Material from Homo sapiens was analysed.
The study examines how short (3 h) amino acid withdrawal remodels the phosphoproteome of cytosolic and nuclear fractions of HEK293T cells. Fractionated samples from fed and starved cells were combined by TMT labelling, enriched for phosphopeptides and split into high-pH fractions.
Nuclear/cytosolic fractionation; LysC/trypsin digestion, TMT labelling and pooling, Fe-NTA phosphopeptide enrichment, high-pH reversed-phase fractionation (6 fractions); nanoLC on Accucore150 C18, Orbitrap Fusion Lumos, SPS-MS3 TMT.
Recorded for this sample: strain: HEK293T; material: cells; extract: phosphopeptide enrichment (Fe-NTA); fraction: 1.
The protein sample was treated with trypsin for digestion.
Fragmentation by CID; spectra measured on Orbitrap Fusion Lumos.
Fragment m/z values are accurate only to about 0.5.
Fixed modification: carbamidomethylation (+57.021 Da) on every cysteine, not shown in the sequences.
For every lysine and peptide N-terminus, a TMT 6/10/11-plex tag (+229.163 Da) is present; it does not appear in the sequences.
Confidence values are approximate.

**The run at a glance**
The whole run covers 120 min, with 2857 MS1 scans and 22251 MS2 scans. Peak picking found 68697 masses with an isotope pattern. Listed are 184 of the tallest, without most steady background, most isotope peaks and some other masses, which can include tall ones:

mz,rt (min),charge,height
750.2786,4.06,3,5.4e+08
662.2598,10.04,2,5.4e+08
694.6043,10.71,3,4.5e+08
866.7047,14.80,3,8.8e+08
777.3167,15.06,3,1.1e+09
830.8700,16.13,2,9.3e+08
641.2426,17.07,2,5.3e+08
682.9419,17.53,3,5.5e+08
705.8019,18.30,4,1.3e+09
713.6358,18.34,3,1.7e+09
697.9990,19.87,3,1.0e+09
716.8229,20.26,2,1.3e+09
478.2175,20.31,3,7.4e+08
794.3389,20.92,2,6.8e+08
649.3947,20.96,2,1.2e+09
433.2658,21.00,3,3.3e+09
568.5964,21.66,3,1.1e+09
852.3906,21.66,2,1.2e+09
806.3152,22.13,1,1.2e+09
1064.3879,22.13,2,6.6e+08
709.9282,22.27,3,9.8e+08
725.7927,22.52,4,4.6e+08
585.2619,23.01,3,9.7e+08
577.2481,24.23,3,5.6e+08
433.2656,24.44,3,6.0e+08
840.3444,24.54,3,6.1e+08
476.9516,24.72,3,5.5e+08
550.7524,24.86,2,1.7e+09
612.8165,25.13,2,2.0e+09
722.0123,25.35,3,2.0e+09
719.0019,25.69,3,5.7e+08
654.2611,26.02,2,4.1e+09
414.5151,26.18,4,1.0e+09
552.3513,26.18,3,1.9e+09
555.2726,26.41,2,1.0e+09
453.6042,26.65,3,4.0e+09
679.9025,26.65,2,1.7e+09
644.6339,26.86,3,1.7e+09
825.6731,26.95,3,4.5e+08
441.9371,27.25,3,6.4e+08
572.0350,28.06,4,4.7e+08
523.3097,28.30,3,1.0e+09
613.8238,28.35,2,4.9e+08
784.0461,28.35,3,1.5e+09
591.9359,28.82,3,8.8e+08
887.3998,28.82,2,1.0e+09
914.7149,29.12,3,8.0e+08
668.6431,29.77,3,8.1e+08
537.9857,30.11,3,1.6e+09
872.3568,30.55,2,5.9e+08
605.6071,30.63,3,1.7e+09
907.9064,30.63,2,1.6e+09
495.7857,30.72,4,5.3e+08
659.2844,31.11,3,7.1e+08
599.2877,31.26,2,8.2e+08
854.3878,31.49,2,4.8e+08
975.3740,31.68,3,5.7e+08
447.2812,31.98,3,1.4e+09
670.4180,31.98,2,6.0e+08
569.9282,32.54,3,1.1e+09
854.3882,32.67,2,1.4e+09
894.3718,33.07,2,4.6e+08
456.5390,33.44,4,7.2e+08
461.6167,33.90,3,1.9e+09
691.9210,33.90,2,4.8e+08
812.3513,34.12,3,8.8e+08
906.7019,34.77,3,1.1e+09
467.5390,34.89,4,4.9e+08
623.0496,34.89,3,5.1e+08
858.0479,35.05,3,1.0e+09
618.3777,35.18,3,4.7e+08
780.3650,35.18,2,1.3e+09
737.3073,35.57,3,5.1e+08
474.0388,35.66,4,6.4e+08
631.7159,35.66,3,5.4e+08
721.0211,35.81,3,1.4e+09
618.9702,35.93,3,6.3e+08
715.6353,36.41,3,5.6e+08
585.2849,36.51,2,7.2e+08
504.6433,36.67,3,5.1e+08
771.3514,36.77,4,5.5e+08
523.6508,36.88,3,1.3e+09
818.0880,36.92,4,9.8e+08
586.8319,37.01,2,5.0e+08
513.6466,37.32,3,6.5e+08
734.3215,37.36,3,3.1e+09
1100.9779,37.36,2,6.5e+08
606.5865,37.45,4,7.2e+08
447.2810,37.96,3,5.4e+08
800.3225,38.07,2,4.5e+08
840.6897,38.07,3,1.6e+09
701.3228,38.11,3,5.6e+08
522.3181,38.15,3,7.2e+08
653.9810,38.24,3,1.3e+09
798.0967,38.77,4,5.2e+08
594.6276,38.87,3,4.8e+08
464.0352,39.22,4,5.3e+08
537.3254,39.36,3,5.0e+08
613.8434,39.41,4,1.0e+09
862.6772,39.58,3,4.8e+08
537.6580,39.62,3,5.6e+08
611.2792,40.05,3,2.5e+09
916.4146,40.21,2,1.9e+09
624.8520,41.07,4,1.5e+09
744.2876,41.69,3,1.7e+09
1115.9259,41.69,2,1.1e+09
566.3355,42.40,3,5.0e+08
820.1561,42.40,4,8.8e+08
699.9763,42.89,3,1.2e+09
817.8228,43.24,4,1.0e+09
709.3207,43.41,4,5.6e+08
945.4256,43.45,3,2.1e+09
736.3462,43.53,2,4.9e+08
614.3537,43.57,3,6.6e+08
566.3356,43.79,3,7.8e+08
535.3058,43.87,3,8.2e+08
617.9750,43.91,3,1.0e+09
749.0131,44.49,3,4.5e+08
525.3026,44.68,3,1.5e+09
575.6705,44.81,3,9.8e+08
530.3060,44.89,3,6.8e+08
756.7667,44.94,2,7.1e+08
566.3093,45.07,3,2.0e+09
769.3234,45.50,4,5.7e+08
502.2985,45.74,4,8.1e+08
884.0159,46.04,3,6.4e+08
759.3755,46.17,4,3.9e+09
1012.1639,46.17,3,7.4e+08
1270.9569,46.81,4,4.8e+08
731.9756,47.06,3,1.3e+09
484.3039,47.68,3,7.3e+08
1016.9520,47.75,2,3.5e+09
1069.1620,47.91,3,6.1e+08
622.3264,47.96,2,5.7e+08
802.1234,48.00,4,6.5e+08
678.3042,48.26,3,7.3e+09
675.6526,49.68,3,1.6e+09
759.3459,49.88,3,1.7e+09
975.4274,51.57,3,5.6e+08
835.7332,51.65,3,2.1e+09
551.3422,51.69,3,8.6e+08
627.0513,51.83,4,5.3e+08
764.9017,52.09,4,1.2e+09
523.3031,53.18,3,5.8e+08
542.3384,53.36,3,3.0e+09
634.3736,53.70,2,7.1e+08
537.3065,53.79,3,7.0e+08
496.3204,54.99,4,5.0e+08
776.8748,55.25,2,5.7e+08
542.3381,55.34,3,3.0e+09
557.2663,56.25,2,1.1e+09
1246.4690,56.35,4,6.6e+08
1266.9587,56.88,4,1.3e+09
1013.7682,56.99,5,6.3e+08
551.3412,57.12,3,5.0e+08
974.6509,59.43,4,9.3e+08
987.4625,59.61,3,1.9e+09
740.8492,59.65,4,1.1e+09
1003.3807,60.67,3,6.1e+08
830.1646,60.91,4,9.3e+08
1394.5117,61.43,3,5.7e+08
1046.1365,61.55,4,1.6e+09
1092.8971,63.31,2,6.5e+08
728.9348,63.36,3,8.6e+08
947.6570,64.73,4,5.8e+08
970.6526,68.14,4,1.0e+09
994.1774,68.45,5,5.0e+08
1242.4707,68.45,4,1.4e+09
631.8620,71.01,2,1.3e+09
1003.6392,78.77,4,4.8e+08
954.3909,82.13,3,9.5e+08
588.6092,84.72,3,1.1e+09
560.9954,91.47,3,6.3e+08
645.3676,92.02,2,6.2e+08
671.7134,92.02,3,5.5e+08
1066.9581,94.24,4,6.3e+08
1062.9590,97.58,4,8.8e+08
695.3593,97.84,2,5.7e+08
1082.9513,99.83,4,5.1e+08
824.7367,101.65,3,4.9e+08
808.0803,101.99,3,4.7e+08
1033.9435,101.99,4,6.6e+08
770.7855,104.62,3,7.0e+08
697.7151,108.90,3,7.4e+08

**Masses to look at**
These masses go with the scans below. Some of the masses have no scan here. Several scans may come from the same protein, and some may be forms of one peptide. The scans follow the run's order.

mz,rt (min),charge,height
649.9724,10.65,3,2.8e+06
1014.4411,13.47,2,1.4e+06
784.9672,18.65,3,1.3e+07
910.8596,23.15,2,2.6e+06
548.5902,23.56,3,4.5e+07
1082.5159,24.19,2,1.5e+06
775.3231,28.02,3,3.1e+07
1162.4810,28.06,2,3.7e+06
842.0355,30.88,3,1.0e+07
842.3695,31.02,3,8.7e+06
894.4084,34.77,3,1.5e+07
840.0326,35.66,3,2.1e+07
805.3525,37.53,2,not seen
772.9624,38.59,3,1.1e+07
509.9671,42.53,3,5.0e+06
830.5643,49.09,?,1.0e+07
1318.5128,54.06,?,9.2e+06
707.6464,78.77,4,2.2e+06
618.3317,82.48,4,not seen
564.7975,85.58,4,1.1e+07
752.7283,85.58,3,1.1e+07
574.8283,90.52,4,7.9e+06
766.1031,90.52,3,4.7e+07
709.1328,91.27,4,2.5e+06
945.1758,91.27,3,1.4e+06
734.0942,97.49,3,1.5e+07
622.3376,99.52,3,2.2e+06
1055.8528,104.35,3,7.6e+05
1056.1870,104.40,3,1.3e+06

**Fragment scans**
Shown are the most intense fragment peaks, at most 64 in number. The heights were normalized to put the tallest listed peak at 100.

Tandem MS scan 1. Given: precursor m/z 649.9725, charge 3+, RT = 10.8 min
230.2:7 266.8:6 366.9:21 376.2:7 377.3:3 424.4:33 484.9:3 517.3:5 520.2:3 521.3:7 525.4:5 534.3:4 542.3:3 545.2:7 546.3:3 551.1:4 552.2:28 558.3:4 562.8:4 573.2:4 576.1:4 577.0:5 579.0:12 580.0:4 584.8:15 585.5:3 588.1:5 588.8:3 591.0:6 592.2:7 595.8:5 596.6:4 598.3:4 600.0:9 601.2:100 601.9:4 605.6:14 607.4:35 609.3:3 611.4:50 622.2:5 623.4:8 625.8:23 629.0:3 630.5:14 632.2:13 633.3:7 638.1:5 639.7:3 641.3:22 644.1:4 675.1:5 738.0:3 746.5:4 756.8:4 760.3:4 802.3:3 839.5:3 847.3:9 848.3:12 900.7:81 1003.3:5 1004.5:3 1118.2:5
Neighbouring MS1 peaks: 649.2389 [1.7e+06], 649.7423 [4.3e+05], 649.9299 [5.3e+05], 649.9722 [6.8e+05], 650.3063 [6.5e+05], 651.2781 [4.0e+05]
Candidate peptides:
- TSQEGS[Phospho]SDDAERK: favoured, 75%
- TSQEGSS[Phospho]DDAERK: outside chance, 10%
The fragments leave the site open.
From: Transcriptional regulator ATRX (ATRX, P46100)
Annotated peaks (top candidate):
- y4(2+) or b5(2+), 366.9
- y1, 376.2
- y5(2+), 424.4
- y7(2+), 525.4
- b9-H2O(2+) or y8-H2O(2+), 600.0
- b12-H3PO4(2+), 738.0
- y12-H3PO4(2+), 760.3
- y5, 847.3

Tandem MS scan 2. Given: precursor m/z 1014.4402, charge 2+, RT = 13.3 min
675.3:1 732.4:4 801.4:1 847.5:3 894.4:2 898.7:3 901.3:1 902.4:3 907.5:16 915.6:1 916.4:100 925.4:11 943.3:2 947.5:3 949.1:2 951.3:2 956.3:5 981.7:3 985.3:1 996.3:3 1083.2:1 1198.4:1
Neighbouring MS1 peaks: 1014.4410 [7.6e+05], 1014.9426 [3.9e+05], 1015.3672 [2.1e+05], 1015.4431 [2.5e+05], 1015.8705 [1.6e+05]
Candidate peptides:
- TSQEGS[Phospho]S[Phospho]DDAERK: uncertain, 50%
- TS[Phospho]QEGSS[Phospho]DDAERK: outside chance, 20%
- T[Phospho]SQEGSS[Phospho]DDAERK: outside chance, 10%
The fragments leave the site open.
From: Transcriptional regulator ATRX (ATRX, P46100), if the peptide is right
Annotated peaks (top candidate):
- b6-H3PO4, 801.4
- y5, 847.5

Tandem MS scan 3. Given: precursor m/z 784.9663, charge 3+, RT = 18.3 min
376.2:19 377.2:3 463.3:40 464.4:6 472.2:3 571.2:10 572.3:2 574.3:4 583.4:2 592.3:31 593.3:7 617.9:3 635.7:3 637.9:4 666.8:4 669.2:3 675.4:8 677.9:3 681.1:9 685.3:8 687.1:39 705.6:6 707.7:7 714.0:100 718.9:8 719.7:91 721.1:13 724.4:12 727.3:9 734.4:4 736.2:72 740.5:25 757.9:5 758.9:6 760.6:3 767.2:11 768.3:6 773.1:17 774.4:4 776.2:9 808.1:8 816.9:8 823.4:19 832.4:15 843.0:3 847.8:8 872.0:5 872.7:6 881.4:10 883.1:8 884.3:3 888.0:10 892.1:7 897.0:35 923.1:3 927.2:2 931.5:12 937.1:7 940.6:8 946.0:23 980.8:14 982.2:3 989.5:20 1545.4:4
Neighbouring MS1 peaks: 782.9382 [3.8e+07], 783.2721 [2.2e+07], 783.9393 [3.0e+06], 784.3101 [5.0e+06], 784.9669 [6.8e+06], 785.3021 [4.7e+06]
Candidate peptides:
- NQVNS[Phospho]ES[Phospho]DS[Phospho]DSEESK: probable, 85%
From: Transcriptional regulator ATRX (ATRX, P46100)
Annotated peaks:
- y1, 376.2
- y1 M+1, 377.2
- y2, 463.3
- y2 M+1, 464.4
- b2, 472.2
- b3, 571.2
- b3 M+1, 572.3
- y3-H2O, 574.3
- b8-H3PO4(2+), 583.4
- y3, 592.3
- y3 M+1, 593.3
- y9-H3PO4(2+), 637.9
- b9-H3PO4(2+), 666.8
- b4, 685.3
- y9(2+), 687.1
- b10-H3PO4(2+), 724.4
- b10(2+), 773.1
- b11(2+), 816.9
- b12-H3PO4(2+), 832.4
- y12-H3PO4(2+), 843.0
- b12(2+), 881.4
- b13-H3PO4(2+), 897.0
- b14-H3PO4(2+), 940.6
- b13(2+), 946.0
- b14(2+), 989.5
- b10, 1545.4

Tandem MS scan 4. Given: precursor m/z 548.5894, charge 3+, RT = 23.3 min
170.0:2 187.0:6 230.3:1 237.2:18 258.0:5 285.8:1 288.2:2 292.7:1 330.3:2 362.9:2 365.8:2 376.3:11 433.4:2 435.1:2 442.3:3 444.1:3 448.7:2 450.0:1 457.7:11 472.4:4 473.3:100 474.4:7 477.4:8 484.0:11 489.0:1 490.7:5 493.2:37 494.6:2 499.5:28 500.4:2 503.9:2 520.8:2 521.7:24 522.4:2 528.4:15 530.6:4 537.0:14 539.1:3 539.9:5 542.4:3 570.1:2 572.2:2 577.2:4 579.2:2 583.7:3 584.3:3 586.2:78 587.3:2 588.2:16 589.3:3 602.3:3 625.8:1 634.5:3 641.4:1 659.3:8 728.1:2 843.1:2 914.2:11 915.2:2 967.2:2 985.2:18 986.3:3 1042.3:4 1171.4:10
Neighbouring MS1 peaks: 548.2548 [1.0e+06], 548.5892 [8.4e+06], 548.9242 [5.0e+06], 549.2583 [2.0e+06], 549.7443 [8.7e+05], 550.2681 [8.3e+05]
Candidate peptides:
- SS[Phospho]DEDAAGEPK: uncertain, 50%
- S[Phospho]SDEDAAGEPK: uncertain, 45%
The fragments leave the site open.
From: DNA-directed RNA polymerase III subunit RPC3 (POLR3C, Q9BUI4)
Annotated peaks (top candidate):
- y2(2+), 237.2
- y1, 376.3
- b7-H3PO4(2+), 444.1
- b6-H2O(2+), 448.7
- b6(2+), 457.7
- y2, 473.3
- y2 M+1, 474.4
- b2, 484.0
- b7(2+), 493.2
- b8(2+), 521.7
- b9-H3PO4(2+), 537.0
- b9-H2O(2+), 577.2
- y3-H2O, 584.3
- b9(2+), 586.2
- y3, 602.3
- y4, 659.3
- b5, 843.1
- b6, 914.2
- b6 M+1, 915.2
- b7, 985.2
- b7 M+1, 986.3
- b8, 1042.3
- b9, 1171.4

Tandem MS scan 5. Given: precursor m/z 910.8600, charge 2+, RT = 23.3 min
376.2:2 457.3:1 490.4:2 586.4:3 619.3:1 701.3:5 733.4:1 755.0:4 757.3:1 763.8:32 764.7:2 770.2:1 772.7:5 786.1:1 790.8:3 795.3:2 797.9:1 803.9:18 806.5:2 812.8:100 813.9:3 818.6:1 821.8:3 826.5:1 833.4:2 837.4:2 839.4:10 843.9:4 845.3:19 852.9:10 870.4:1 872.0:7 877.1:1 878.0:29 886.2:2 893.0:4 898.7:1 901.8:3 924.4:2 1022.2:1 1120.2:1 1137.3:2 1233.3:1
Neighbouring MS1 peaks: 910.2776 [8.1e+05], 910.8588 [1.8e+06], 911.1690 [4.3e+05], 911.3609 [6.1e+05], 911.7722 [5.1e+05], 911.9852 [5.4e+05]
Candidate peptides:
- VQEDS[Phospho]S[Phospho]S[Phospho]ENK: probable, 90%
From: Transcriptional regulator ATRX (ATRX, P46100)
Annotated peaks:
- b3, 586.4
- b4, 701.3
- p-H2O(2+), 901.8
- y7-H3PO4, 1137.3

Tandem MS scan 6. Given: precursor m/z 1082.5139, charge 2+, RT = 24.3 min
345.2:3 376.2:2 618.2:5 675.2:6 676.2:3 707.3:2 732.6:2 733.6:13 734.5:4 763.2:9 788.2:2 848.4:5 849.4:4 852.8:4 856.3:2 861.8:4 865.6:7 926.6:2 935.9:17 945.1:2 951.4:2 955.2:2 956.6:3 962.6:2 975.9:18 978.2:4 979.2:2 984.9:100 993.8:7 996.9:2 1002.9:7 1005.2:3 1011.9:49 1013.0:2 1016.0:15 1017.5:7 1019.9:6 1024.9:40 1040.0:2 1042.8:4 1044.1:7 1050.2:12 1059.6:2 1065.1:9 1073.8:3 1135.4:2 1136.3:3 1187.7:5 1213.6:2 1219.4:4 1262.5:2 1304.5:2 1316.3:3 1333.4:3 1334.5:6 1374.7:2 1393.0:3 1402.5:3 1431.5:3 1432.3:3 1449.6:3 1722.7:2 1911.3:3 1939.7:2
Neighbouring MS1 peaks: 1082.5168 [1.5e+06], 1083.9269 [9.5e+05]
Candidate peptides:
- DQSDETS[Phospho]EDDKK: uncertain, 60%
- DQSDET[Phospho]SEDDKK: outside chance, 25%
- DQS[Phospho]DETSEDDKK: outside chance, 5%
The fragments leave the site open.
From: Transcriptional regulator ATRX (ATRX, P46100)
Annotated peaks (top candidate):
- b1, 345.2
- y1, 376.2
- b4, 675.2
- y2, 733.6
- y2 M+1, 734.5
- y3, 848.4
- y7-H3PO4, 1262.5
- b9, 1316.3
- b10-H3PO4, 1333.4
- b10, 1431.5

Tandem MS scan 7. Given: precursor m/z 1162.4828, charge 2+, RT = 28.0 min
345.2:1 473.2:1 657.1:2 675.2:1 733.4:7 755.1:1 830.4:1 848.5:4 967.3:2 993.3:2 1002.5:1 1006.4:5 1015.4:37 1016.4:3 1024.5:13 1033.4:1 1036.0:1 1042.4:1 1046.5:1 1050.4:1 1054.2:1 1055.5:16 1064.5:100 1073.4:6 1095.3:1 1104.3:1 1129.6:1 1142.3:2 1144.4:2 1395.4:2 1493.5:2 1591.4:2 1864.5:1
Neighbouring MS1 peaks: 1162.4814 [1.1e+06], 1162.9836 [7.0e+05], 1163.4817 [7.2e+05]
Candidate peptides:
- DQS[Phospho]DET[Phospho]S[Phospho]EDDKK: probable, 85%
From: Transcriptional regulator ATRX (ATRX, P46100)
Annotated peaks:
- b4-H3PO4, 657.1
- y2, 733.4
- y3, 848.5
- b6-H3PO4, 967.3
- b10-H3PO4, 1493.5
- b10, 1591.4

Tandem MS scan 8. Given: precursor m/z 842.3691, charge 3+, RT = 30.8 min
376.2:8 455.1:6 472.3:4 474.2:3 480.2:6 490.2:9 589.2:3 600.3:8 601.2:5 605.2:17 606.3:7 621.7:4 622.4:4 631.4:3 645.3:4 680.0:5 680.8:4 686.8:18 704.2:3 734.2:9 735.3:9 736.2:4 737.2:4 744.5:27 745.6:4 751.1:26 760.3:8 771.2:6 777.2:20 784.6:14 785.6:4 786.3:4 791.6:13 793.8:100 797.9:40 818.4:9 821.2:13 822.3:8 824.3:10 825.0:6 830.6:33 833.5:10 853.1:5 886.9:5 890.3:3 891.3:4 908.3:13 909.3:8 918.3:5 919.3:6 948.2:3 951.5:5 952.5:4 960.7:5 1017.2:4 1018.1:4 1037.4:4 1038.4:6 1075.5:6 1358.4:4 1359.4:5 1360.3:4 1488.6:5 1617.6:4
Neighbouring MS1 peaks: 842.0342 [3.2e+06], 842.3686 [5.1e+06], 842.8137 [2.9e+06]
Candidate peptides:
- EIQSGSSSS[Phospho]DAEESSEDNK selected as M+1: outside chance, 30%
- EIQSGSSS[Phospho]SDAEESSEDNK selected as M+1: outside chance, 20%
- EIQ[Deamidated]SGSSSS[Phospho]DAEESSEDNK: outside chance, 10%
- EIQS[Phospho]GSSSSDAEESSEDNK selected as M+1: outside chance, 10%
From: Transcriptional regulator ATRX (ATRX, P46100), if the peptide is right
Annotated peaks (top candidate):
- y1, 376.2
- y2, 490.2
- b3, 600.3
- y3, 605.2
- y3 M+1, 606.3
- y4, 734.2
- b12-H2O(2+), 735.3
- b12(2+), 744.5
- y11-H2O(2+), 751.1
- y5, 821.2
- y5 M+1, 822.3
- b15-H2O(2+), 886.9
- y6, 908.3
- y6 M+1, 909.3
- b7, 918.3
- y15(2+), 919.3
- y7, 1037.4
- b11, 1358.4

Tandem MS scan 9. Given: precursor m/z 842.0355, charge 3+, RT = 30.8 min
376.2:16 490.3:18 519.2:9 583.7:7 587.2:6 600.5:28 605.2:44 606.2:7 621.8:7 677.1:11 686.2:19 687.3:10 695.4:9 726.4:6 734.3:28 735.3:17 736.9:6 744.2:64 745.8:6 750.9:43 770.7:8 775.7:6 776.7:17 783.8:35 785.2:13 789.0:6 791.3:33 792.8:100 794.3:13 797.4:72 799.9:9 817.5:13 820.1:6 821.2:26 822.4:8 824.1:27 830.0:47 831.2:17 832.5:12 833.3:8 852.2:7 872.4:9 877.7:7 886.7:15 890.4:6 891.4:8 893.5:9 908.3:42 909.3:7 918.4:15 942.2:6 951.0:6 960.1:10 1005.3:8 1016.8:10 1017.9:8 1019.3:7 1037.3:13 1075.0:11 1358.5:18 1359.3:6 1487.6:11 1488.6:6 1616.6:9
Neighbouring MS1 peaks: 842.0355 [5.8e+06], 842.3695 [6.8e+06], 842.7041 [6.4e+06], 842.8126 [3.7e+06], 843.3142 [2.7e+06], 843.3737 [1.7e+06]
Candidate peptides:
- EIQSGSSSS[Phospho]DAEESSEDNK: uncertain, 50%
- EIQSGSSS[Phospho]SDAEESSEDNK: outside chance, 30%
- EIQS[Phospho]GSSSSDAEESSEDNK: outside chance, 10%
- EIQSGSS[Phospho]SSDAEESSEDNK: outside chance, 5%
The fragments leave the site open.
From: Transcriptional regulator ATRX (ATRX, P46100)
Annotated peaks (top candidate):
- y1, 376.2
- y2, 490.3
- y7(2+), 519.2
- y8(2+), 583.7
- b3, 600.5
- y3, 605.2
- y3 M+1, 606.2
- y10(2+), 677.1
- b12-H3PO4(2+), 695.4
- b5-H2O, 726.4
- y4, 734.3
- y4 M+1, 735.3
- b12(2+) or b5, 744.2
- b13-H2O(2+), 799.9
- y5, 821.2
- y5 M+1, 822.4
- b14(2+), 852.2
- b15-H2O(2+), 886.7
- y6, 908.3
- y6 M+1, 909.3
- b7, 918.4
- b16(2+), 960.1
- b8, 1005.3
- y7-H2O, 1019.3
- y7, 1037.3
- b11, 1358.5
- b11 M+1, 1359.3
- b12, 1487.6
- b12 M+1, 1488.6
- b13, 1616.6

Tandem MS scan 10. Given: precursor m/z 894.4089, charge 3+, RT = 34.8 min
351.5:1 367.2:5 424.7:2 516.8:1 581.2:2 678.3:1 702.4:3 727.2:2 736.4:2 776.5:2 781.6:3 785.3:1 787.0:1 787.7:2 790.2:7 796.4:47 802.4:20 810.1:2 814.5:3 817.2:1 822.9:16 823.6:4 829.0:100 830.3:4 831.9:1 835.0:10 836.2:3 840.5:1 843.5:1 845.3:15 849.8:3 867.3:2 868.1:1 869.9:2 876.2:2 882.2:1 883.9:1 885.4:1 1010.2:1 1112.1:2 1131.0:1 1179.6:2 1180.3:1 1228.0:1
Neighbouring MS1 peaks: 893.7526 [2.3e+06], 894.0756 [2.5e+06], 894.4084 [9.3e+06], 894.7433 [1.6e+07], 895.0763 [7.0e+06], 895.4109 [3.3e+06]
Candidate peptides:
- KDQS[Phospho]DET[Phospho]S[Phospho]EDDKK: uncertain, 50%
From: Transcriptional regulator ATRX (ATRX, P46100), if the peptide is right
Annotated peaks:
- y2(2+), 367.2
- y3(2+), 424.7
- y6-H3PO4(2+), 581.2
- b2, 702.4
- y8-H3PO4(2+), 736.4
- y8-H2O(2+), 776.5
- a3, 802.4

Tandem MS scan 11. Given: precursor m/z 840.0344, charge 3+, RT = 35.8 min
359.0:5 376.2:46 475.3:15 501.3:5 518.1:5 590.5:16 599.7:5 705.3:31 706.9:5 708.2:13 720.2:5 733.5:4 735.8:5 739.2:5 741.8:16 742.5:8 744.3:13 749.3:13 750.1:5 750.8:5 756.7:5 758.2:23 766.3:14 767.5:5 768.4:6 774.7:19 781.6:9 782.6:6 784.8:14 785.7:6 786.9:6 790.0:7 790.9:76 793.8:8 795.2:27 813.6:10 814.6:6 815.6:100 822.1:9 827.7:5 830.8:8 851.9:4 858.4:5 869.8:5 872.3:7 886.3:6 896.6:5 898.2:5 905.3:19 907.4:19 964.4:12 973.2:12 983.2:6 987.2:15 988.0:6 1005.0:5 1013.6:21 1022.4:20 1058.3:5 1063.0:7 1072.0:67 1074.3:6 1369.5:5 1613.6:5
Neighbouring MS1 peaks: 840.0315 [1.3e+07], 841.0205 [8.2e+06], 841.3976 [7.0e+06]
Candidate peptides:
- EAANEAGDSS[Phospho]QDEAEDDVK: favoured, 75%
- EAANEAGDS[Phospho]SQDEAEDDVK: outside chance, 20%
The fragments leave the site open.
From: DNA-directed RNA polymerase III subunit RPC5 (POLR3E, Q9NVU0)
Annotated peaks (top candidate):
- b1, 359.0
- y1, 376.2
- y2, 475.3
- b3, 501.3
- y3, 590.5
- y4, 705.3
- b12(2+), 742.5
- b5, 744.3
- b13-H3PO4(2+), 758.2
- y11(2+), 766.3
- y12-H3PO4(2+), 774.7
- b14-H3PO4(2+), 793.8
- b6, 815.6
- b15-H3PO4(2+), 858.4
- b7, 872.3
- y6, 905.3
- b15(2+), 907.4
- b17-H3PO4(2+), 973.2
- b8, 987.2
- b17-H2O(2+), 1013.6
- b17(2+), 1022.4
- b18-H2O(2+), 1063.0
- b18(2+), 1072.0
- b9, 1074.3
- b11, 1369.5
- b13, 1613.6

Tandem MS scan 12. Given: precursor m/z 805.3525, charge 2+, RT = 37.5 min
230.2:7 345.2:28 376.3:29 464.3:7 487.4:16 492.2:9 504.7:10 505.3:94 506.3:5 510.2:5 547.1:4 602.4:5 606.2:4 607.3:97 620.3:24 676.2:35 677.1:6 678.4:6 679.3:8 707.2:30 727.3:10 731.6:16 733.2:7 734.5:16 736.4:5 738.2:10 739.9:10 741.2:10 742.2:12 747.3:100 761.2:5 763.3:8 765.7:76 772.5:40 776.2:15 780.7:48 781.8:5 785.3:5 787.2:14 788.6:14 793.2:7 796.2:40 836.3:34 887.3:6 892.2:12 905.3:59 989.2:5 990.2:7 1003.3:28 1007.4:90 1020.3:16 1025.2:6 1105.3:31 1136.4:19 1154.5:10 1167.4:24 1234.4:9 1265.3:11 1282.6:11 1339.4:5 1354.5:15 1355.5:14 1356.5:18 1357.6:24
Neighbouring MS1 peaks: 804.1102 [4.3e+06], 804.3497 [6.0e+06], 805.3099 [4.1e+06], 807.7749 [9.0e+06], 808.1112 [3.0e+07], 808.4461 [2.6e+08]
Candidate peptides:
- DFDS[Phospho]SEDEK: favoured, 70%
- DFDSS[Phospho]EDEK: outside chance, 30%
The fragments leave the site open.
From: Transcriptional regulator ATRX (ATRX, P46100)
Annotated peaks (top candidate):
- b1, 345.2
- y1, 376.3
- a2, 464.3
- b2, 492.2
- y2, 505.3
- y2 M+1, 506.3
- y3-H2O, 602.4
- b3, 607.3
- y3, 620.3
- b4-H3PO4, 676.2
- b4-H3PO4 M+1, 677.1
- b5-H3PO4, 763.3
- p-H2O(2+), 796.2
- y5, 836.3
- y6-H3PO4, 905.3
- y6, 1003.3
- b7-H3PO4, 1007.4
- y7-H3PO4, 1020.3
- b7, 1105.3
- b8-H3PO4, 1136.4
- y8-H3PO4, 1167.4
- b8, 1234.4

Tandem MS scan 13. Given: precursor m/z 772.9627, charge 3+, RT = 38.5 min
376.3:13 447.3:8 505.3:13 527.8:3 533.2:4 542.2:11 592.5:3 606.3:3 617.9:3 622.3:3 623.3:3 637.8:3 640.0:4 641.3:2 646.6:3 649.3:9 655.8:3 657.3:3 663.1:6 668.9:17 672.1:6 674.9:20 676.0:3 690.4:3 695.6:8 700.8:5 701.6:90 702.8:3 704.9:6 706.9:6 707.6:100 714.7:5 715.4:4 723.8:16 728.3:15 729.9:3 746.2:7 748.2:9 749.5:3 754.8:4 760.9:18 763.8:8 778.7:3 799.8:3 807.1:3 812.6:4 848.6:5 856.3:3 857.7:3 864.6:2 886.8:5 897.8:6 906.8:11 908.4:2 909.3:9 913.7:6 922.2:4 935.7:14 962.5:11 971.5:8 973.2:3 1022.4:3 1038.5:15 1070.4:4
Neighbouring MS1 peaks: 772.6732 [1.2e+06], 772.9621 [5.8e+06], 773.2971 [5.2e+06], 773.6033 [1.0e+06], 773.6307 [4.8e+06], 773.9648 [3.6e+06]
Candidate peptides:
- MEQQYES[Phospho]S[Phospho]S[Phospho]DGTEK: probable, 95%
From: Transcriptional regulator ATRX (ATRX, P46100)
Annotated peaks:
- y1, 376.3
- y2, 505.3
- y3, 606.3
- y9(2+), 704.9
- b4-H2O, 728.3
- b4, 746.2
- b12(2+), 906.8
- b5, 909.3
- b13-H2O(2+), 962.5
- b13(2+), 971.5
- b6, 1038.5

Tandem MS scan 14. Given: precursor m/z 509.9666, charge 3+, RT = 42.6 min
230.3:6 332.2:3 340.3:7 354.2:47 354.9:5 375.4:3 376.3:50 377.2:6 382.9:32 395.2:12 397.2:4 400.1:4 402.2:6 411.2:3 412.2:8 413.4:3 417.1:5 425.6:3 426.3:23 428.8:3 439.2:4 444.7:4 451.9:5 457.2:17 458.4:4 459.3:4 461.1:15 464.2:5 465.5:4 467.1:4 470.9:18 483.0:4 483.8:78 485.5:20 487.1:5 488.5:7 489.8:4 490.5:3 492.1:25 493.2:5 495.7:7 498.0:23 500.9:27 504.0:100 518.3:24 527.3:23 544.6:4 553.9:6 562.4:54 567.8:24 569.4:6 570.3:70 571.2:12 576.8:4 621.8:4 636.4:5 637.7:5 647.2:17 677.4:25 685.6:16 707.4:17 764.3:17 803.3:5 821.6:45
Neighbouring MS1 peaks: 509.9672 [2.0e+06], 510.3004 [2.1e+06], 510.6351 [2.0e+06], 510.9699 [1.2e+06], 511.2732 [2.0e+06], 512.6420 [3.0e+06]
Candidate peptides:
- NIIHGSDSVK: secure, 98%
From: Putative nucleoside diphosphate kinase (NME2P1, O60361) (or a close relative)
Annotated peaks:
- b4(2+), 354.2
- y1, 376.3
- y1 M+1, 377.2
- y5(2+) or b5(2+), 382.9
- y6(2+), 411.2
- b6(2+), 426.3
- b2, 457.2
- b2 M+1, 458.4
- y7-H2O(2+), 470.9
- b7(2+), 483.8
- p-H2O(3+), 504.0
- b8-H2O(2+), 518.3
- b8(2+) or y8-H2O(2+), 527.3
- y3, 562.4
- b9-H2O(2+), 567.8
- b3, 570.3
- b3 M+1, 571.2
- b9(2+), 576.8
- y4, 677.4
- b4, 707.4
- y5 or b5, 764.3
- y6, 821.6

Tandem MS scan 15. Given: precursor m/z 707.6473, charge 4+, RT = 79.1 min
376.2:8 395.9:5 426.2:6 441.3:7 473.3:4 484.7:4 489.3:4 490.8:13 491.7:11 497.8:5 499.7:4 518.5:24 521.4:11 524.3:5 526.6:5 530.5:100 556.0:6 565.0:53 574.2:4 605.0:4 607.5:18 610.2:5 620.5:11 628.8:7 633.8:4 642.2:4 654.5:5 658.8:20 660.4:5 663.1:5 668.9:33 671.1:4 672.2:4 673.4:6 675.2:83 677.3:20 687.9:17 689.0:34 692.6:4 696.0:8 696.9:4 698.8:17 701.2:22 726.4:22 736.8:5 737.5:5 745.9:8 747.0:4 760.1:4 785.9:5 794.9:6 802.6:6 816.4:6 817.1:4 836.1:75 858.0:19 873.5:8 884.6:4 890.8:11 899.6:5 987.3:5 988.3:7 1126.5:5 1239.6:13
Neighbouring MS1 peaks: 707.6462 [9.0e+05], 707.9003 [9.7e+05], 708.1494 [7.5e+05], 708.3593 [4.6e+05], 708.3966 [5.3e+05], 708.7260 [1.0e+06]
Candidate peptides:
- SSSPLPTVQLHPQS[Phospho]PTAGKK: secure, 99%
From: Protocadherin-7 (PCDH7, O60245)
Annotated peaks:
- y1, 376.2
- y10(3+) or y6(2+), 530.5
- y7-H3PO4(2+), 565.0
- b10(2+), 620.5
- y8-H3PO4(2+), 628.8
- b11(2+), 689.0
- b5, 701.2
- y9(2+), 726.4
- b12(2+), 737.5
- y10-H3PO4(2+), 745.9
- y10(2+), 794.9
- b14-H3PO4(2+), 836.1
- b15-H3PO4(2+), 884.6
- b7, 899.6
- b9, 1126.5
- b10, 1239.6

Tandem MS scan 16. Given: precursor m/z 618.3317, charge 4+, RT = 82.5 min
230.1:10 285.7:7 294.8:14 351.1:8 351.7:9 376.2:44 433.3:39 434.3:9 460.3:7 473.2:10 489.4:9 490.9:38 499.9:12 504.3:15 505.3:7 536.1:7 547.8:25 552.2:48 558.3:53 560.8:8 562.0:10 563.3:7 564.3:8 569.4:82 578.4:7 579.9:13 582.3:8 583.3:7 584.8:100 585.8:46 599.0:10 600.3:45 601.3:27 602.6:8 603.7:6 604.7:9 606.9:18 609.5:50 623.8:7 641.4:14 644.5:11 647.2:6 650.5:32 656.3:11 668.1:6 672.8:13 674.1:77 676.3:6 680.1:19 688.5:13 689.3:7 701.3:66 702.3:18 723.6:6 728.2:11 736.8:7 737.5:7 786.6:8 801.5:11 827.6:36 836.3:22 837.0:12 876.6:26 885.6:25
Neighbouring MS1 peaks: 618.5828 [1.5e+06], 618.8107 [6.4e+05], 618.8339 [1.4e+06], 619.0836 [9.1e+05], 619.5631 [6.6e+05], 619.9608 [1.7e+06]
Relative to scan 15, this peptide measures about 357.26 Da lighter. The peaks in common include that scan's b5 and y1. Moved by the same mass, divided by the ion's charge: that scan's y9(2+) to 547.8 (y8(2+) here).
Candidate peptides:
- SSSPLPTVQLHPQS[Phospho]PTAGK: probable, 95%
From: Protocadherin-7 (PCDH7, O60245)
Annotated peaks:
- y1, 376.2
- y2, 433.3
- y2 M+1, 434.3
- b3-H2O, 473.2
- y3, 504.3
- y8(2+), 547.8
- y13(3+) or y14-H3PO4(3+), 558.3
- y10-H3PO4(2+), 623.8
- y10(2+), 672.8
- b5, 701.3
- y11(2+), 736.8
- y12(2+), 786.6
- b13(2+), 801.5
- y14(2+), 885.6

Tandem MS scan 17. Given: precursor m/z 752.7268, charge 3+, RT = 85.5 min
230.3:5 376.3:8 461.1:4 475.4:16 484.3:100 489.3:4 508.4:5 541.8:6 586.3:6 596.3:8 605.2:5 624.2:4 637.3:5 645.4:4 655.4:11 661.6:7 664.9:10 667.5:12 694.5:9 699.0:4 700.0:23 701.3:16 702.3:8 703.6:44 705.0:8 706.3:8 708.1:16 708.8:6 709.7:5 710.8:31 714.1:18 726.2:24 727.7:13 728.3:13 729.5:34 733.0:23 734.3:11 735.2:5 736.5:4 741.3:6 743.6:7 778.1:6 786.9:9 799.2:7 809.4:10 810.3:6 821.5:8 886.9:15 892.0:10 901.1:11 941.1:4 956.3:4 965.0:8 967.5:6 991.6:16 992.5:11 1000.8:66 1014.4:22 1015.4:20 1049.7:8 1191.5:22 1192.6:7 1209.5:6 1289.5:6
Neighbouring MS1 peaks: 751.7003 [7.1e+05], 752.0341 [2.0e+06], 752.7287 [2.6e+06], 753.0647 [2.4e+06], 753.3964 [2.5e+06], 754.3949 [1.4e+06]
Candidate peptides:
- RMS[Phospho]DEFVDSFKK: secure, 99%
From: Bcl2-associated agonist of cell death (BAD, Q92934)
Annotated peaks:
- y1, 376.3
- y4(2+), 484.3
- y5(2+), 541.8
- b3-H3PO4, 586.3
- b8-H3PO4(2+), 596.3
- b8(2+), 645.4
- y7(2+), 664.9
- b4-H3PO4, 701.3
- b4-H3PO4 M+1, 702.3
- y8(2+), 729.5
- y9(2+), 786.9
- b4, 799.2
- y10-H3PO4(2+), 821.5
- y11-H3PO4(2+), 886.9
- b11-H3PO4(2+), 892.0
- b11(2+), 941.1
- y4, 967.5
- b8-H3PO4, 1191.5
- b8-H3PO4 M+1, 1192.6
- b8, 1289.5

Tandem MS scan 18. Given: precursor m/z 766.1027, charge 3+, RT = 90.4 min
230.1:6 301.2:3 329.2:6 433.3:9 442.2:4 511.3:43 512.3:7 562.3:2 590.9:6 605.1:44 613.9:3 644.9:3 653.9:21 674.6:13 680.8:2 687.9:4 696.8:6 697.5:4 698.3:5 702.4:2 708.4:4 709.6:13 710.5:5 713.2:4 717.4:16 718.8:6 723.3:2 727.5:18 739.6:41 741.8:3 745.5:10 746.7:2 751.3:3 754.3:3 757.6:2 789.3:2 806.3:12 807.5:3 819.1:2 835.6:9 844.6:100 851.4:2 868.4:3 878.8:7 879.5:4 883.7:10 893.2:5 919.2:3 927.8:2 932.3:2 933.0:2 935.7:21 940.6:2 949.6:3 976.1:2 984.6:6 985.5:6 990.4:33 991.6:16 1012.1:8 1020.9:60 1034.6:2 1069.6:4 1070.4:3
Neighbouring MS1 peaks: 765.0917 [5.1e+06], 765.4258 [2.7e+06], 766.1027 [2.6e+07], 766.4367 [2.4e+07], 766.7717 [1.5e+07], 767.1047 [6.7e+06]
Candidate peptides:
- VLS[Phospho]PTAAKPSPFEGK: secure, 99%
From: Serine/threonine-protein phosphatase 1 regulatory subunit 10 (PPP1R10, Q96QC0)
Annotated peaks:
- a1, 301.2
- b1, 329.2
- y2, 433.3
- b2, 442.2
- b3-H3PO4, 511.3
- b3-H3PO4 M+1, 512.3
- y3, 562.3
- b8-H3PO4(2+), 605.1
- b8(2+), 653.9
- y8(2+), 674.6
- b10-H3PO4(2+), 696.8
- b9(2+), 702.4
- y10(2+) or b11-H3PO4(2+), 745.5
- y5, 806.3
- b12-H3PO4(2+), 819.1
- y12-H2O(2+), 835.6
- y12(2+), 844.6
- b13-H3PO4(2+), 883.7
- y14-H3PO4(2+), 935.7
- b7, 949.6
- y14(2+), 984.6
- y7, 990.4

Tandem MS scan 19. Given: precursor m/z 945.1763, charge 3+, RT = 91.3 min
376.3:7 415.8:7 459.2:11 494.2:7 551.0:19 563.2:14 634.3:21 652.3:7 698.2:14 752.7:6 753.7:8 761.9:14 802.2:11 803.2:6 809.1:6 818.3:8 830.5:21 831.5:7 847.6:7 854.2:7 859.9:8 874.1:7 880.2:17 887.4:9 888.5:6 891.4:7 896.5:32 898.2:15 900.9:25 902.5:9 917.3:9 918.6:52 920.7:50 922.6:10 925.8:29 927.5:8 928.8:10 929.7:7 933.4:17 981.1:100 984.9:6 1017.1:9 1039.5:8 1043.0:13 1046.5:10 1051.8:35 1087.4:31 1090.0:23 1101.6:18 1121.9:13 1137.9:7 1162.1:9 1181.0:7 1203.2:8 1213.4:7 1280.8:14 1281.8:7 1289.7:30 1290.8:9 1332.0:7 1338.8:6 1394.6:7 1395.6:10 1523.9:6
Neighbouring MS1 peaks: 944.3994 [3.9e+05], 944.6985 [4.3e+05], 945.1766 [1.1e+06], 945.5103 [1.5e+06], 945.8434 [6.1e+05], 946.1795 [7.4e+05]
Candidate peptides:
- TYS[Phospho]APAINAIQGGSFESPKK: probable, 90%
- T[Phospho]YSAPAINAIQGGSFESPKK: outside chance, 5%
The fragments leave the site open.
From: Oxysterol-binding protein-related protein 3 (OSBPL3, Q9H4L5)
Annotated peaks (top candidate):
- y1, 376.3
- b2, 494.2
- b3-H3PO4, 563.2
- b4-H3PO4, 634.3
- y9(2+), 698.2
- y10(2+), 761.9
- y3, 830.5
- y3 M+1, 831.5
- y12(2+), 854.2
- y5, 1046.5
- y16(2+), 1051.8
- y17(2+), 1087.4
- y18-H3PO4(2+), 1121.9
- b19-H3PO4(2+), 1181.0
- y19-H3PO4(2+), 1203.2
- y7, 1280.8
- y7 M+1, 1281.8

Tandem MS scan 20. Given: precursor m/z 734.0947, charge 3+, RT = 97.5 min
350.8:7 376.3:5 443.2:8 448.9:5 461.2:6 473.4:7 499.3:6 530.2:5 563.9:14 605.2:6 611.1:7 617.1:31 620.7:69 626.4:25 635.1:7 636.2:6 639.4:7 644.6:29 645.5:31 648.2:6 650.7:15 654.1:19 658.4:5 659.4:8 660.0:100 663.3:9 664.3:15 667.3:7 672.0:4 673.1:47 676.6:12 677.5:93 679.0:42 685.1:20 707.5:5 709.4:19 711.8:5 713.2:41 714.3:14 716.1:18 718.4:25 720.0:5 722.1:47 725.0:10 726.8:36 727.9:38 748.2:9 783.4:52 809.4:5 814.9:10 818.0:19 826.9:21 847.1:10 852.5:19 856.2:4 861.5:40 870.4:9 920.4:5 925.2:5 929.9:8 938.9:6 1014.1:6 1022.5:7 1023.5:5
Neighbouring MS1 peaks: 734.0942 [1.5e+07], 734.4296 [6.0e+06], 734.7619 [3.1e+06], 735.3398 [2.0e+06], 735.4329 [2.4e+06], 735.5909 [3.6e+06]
Candidate peptides:
- IKPVTENLVLSSHTGF: secure, 99%
From: Transcriptional regulator ATRX (ATRX, P46100)
Annotated peaks:
- b2(2+), 350.8
- y4-H2O, 443.2
- b4(2+), 448.9
- y4, 461.2
- b5(2+), 499.3
- y5-H2O, 530.2
- b6(2+), 563.9
- y6, 635.1
- b8(2+), 677.5
- b9(2+), 726.8
- y7, 748.2
- b10(2+), 783.4
- b11-H2O(2+), 818.0
- b11(2+), 826.9
- b12-H2O(2+), 861.5
- b12(2+), 870.4

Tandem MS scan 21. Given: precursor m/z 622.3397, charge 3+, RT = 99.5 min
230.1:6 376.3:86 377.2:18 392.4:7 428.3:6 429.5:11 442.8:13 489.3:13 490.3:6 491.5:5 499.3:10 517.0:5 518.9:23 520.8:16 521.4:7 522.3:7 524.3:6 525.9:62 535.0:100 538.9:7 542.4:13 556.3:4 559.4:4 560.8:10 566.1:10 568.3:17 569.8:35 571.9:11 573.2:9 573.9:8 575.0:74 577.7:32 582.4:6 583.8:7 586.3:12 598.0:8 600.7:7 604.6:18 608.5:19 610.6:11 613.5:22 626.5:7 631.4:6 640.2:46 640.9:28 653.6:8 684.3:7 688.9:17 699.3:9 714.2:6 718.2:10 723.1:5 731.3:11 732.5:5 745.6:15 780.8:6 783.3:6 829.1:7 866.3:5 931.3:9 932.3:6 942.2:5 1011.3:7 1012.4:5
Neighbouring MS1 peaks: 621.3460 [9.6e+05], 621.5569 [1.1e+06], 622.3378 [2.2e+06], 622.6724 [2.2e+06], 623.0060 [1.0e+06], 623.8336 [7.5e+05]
Candidate peptides:
- SMS[Phospho]VDLSHIPLK: uncertain, 55%
- S[Phospho]MSVDLSHIPLK: uncertain, 45%
The fragments leave the site open.
From: Bridge-like lipid transfer protein family member 3B (BLTP3B, A0JNW5)
Annotated peaks (top candidate):
- y1, 376.3
- y1 M+1, 377.2
- y2, 489.3
- y7(2+), 518.9
- b8-H3PO4(2+), 535.0
- y3-H2O, 568.3
- b8-H2O(2+), 575.0
- b8(2+), 583.8
- y3, 586.3
- b9(2+) or b10-H3PO4(2+), 640.2
- b10(2+), 688.9
- y4, 699.3
- b4, 714.2
- b5-H3PO4, 731.3
- b5-H3PO4 M+1, 732.5
- b11(2+), 745.6
- b6, 942.2

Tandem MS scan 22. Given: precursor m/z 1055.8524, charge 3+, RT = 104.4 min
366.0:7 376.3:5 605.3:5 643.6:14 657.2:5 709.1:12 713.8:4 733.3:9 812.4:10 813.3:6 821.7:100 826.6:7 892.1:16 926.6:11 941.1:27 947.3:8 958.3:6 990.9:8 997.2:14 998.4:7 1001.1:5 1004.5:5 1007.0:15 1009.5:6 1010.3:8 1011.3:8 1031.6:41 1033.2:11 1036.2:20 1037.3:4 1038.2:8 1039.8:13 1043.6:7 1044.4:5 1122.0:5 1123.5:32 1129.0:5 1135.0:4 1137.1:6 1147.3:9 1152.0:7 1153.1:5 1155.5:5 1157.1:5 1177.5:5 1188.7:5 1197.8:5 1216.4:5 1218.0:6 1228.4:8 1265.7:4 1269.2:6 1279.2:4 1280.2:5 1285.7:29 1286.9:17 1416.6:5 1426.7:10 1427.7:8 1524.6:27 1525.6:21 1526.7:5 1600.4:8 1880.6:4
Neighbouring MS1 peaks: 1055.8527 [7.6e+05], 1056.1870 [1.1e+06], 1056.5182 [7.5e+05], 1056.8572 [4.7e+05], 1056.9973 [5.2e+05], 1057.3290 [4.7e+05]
Candidate peptides:
- YTYGQSSMS[Phospho]PLPQMPIQTLQDNK: favoured, 75%
- YTYGQS[Phospho]SMSPLPQMPIQTLQDNK: outside chance, 10%
- YTYGQSS[Phospho]MSPLPQMPIQTLQDNK: outside chance, 5%
- YT[Phospho]YGQSSMSPLPQMPIQTLQDNK: outside chance, 5%
The fragments leave the site open.
From: Forkhead box protein O1 (FOXO1, Q12778)
Annotated peaks (top candidate):
- y1, 376.3
- y3, 605.3
- y9(2+), 643.6
- b3, 657.2
- y10(2+), 709.1
- b11-H3PO4(2+), 713.8
- y4, 733.3
- y12-H2O(2+), 812.4
- y12(2+), 821.7
- b13-H3PO4(2+), 826.6
- b14-H3PO4(2+), 892.1
- y14(2+), 926.6
- b14(2+), 941.1
- y6, 947.3
- b16-H3PO4(2+), 997.2
- y15-H2O(2+), 1001.1
- b8, 1147.3
- y19-H3PO4(2+), 1177.5
- y8, 1188.7
- b9-H3PO4, 1216.4
- y9, 1285.7
- y10, 1416.6
- b11-H3PO4, 1426.7
- b11-H3PO4 M+1, 1427.7
- b11, 1524.6
- b11 M+1, 1525.6
- b14, 1880.6

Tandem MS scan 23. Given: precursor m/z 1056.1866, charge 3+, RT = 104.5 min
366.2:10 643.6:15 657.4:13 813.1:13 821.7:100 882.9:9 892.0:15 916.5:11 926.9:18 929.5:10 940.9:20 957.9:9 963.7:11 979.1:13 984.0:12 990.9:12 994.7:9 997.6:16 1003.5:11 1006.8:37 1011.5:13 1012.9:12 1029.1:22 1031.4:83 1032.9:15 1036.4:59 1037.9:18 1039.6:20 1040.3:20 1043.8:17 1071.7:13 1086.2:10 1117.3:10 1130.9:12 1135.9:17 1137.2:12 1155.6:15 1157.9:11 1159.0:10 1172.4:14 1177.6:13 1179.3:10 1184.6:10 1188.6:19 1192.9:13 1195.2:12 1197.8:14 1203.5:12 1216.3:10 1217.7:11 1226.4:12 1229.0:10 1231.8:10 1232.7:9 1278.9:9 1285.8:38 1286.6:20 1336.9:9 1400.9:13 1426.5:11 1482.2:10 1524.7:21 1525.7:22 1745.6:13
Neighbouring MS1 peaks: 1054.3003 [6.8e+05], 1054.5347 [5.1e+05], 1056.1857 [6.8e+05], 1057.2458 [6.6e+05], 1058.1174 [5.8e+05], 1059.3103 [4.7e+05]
Candidate peptides:
- YTYGQSSMS[Phospho]PLPQMPIQTLQDNK selected as M+1: uncertain, 45%
- YTYGQSS[Phospho]MSPLPQMPIQTLQDNK selected as M+1: outside chance, 15%
- YTYGQS[Phospho]SMSPLPQMPIQTLQDNK selected as M+1: outside chance, 15%
The fragments leave the site open.
From: Forkhead box protein O1 (FOXO1, Q12778), if the peptide is right
Annotated peaks (top candidate):
- y9(2+), 643.6
- y12(2+), 821.7
- b14-H3PO4(2+), 892.0
- y14(2+), 926.9
- b6 or y6-H2O, 929.5
- b14(2+) or b15-H3PO4(2+), 940.9
- y19-H3PO4(2+), 1177.6
- y8, 1188.6
- y19(2+), 1226.4
- y9, 1285.8
- y21(2+), 1336.9
- b11, 1524.7
- b11 M+1, 1525.7

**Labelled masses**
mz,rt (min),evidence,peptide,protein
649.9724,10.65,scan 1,TSQEGS[Phospho]SDDAERK (site uncertain),ATRX
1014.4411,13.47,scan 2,TSQEGS[Phospho]S[Phospho]DDAERK (uncertain),"ATRX, if the peptide is right"
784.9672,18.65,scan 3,NQVNS[Phospho]ES[Phospho]DS[Phospho]DSEESK,ATRX
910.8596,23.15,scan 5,VQEDS[Phospho]S[Phospho]S[Phospho]ENK,ATRX
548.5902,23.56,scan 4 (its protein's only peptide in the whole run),SS[Phospho]DEDAAGEPK (site uncertain),POLR3C (rests on one peptide)
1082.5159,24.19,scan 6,DQSDETS[Phospho]EDDKK (site uncertain),ATRX
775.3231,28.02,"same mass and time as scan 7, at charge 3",DQS[Phospho]DET[Phospho]S[Phospho]EDDKK,ATRX
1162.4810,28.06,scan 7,DQS[Phospho]DET[Phospho]S[Phospho]EDDKK,ATRX
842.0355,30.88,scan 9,EIQSGSSSS[Phospho]DAEESSEDNK (site uncertain),ATRX
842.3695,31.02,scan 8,EIQSGSSSS[Phospho]DAEESSEDNK selected as M+1 (only a guess),"ATRX, if the peptide is right"
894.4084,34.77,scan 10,KDQS[Phospho]DET[Phospho]S[Phospho]EDDKK (uncertain),"ATRX, if the peptide is right"
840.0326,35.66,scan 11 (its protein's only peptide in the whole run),EAANEAGDSS[Phospho]QDEAEDDVK (site uncertain),POLR3E (rests on one peptide)
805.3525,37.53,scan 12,DFDS[Phospho]SEDEK (site uncertain),ATRX
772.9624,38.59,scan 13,MEQQYES[Phospho]S[Phospho]S[Phospho]DGTEK,ATRX
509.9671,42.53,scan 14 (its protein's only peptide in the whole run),NIIHGSDSVK,NME2P1 (or a close relative) (rests on one peptide)
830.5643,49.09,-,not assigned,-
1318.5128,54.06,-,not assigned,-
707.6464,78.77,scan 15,SSSPLPTVQLHPQS[Phospho]PTAGKK,PCDH7
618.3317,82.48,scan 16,SSSPLPTVQLHPQS[Phospho]PTAGK,PCDH7
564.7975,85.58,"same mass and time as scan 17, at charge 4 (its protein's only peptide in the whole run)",RMS[Phospho]DEFVDSFKK,BAD (rests on one peptide)
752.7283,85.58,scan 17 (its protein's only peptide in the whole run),RMS[Phospho]DEFVDSFKK,BAD (rests on one peptide)
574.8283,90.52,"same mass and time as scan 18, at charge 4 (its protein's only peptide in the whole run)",VLS[Phospho]PTAAKPSPFEGK,PPP1R10 (rests on one peptide)
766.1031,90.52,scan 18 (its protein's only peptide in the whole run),VLS[Phospho]PTAAKPSPFEGK,PPP1R10 (rests on one peptide)
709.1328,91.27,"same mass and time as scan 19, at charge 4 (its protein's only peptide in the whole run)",TYS[Phospho]APAINAIQGGSFESPKK (site uncertain),OSBPL3 (rests on one peptide)
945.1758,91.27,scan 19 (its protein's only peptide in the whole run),TYS[Phospho]APAINAIQGGSFESPKK (site uncertain),OSBPL3 (rests on one peptide)
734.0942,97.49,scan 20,IKPVTENLVLSSHTGF,ATRX
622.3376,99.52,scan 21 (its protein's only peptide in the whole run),SMS[Phospho]VDLSHIPLK (site uncertain),BLTP3B (rests on one peptide)
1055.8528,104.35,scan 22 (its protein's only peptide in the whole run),YTYGQSSMS[Phospho]PLPQMPIQTLQDNK (site uncertain),FOXO1 (rests on one peptide)
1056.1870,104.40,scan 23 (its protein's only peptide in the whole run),YTYGQSSMS[Phospho]PLPQMPIQTLQDNK selected as M+1 (only a guess),"FOXO1, if the peptide is right (rests on one peptide)"

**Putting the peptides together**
- Scans 1, 3, 5, 6, 7, 9, 12, 13 and 20: 8 peptides of Transcriptional regulator ATRX (ATRX, P46100). These scans cover residues 846-854, 870-882, 972-983, 1005-1018, 1148-1166, 1226-1241, 1318-1332 and 1430-1439 of its 2492 residues. Scans 2, 8 and 10 may belong here too.
- Scans 15 and 16: 2 peptides of Protocadherin-7 (PCDH7, O60245). These scans cover residues 998-1017 of its 1069 residues.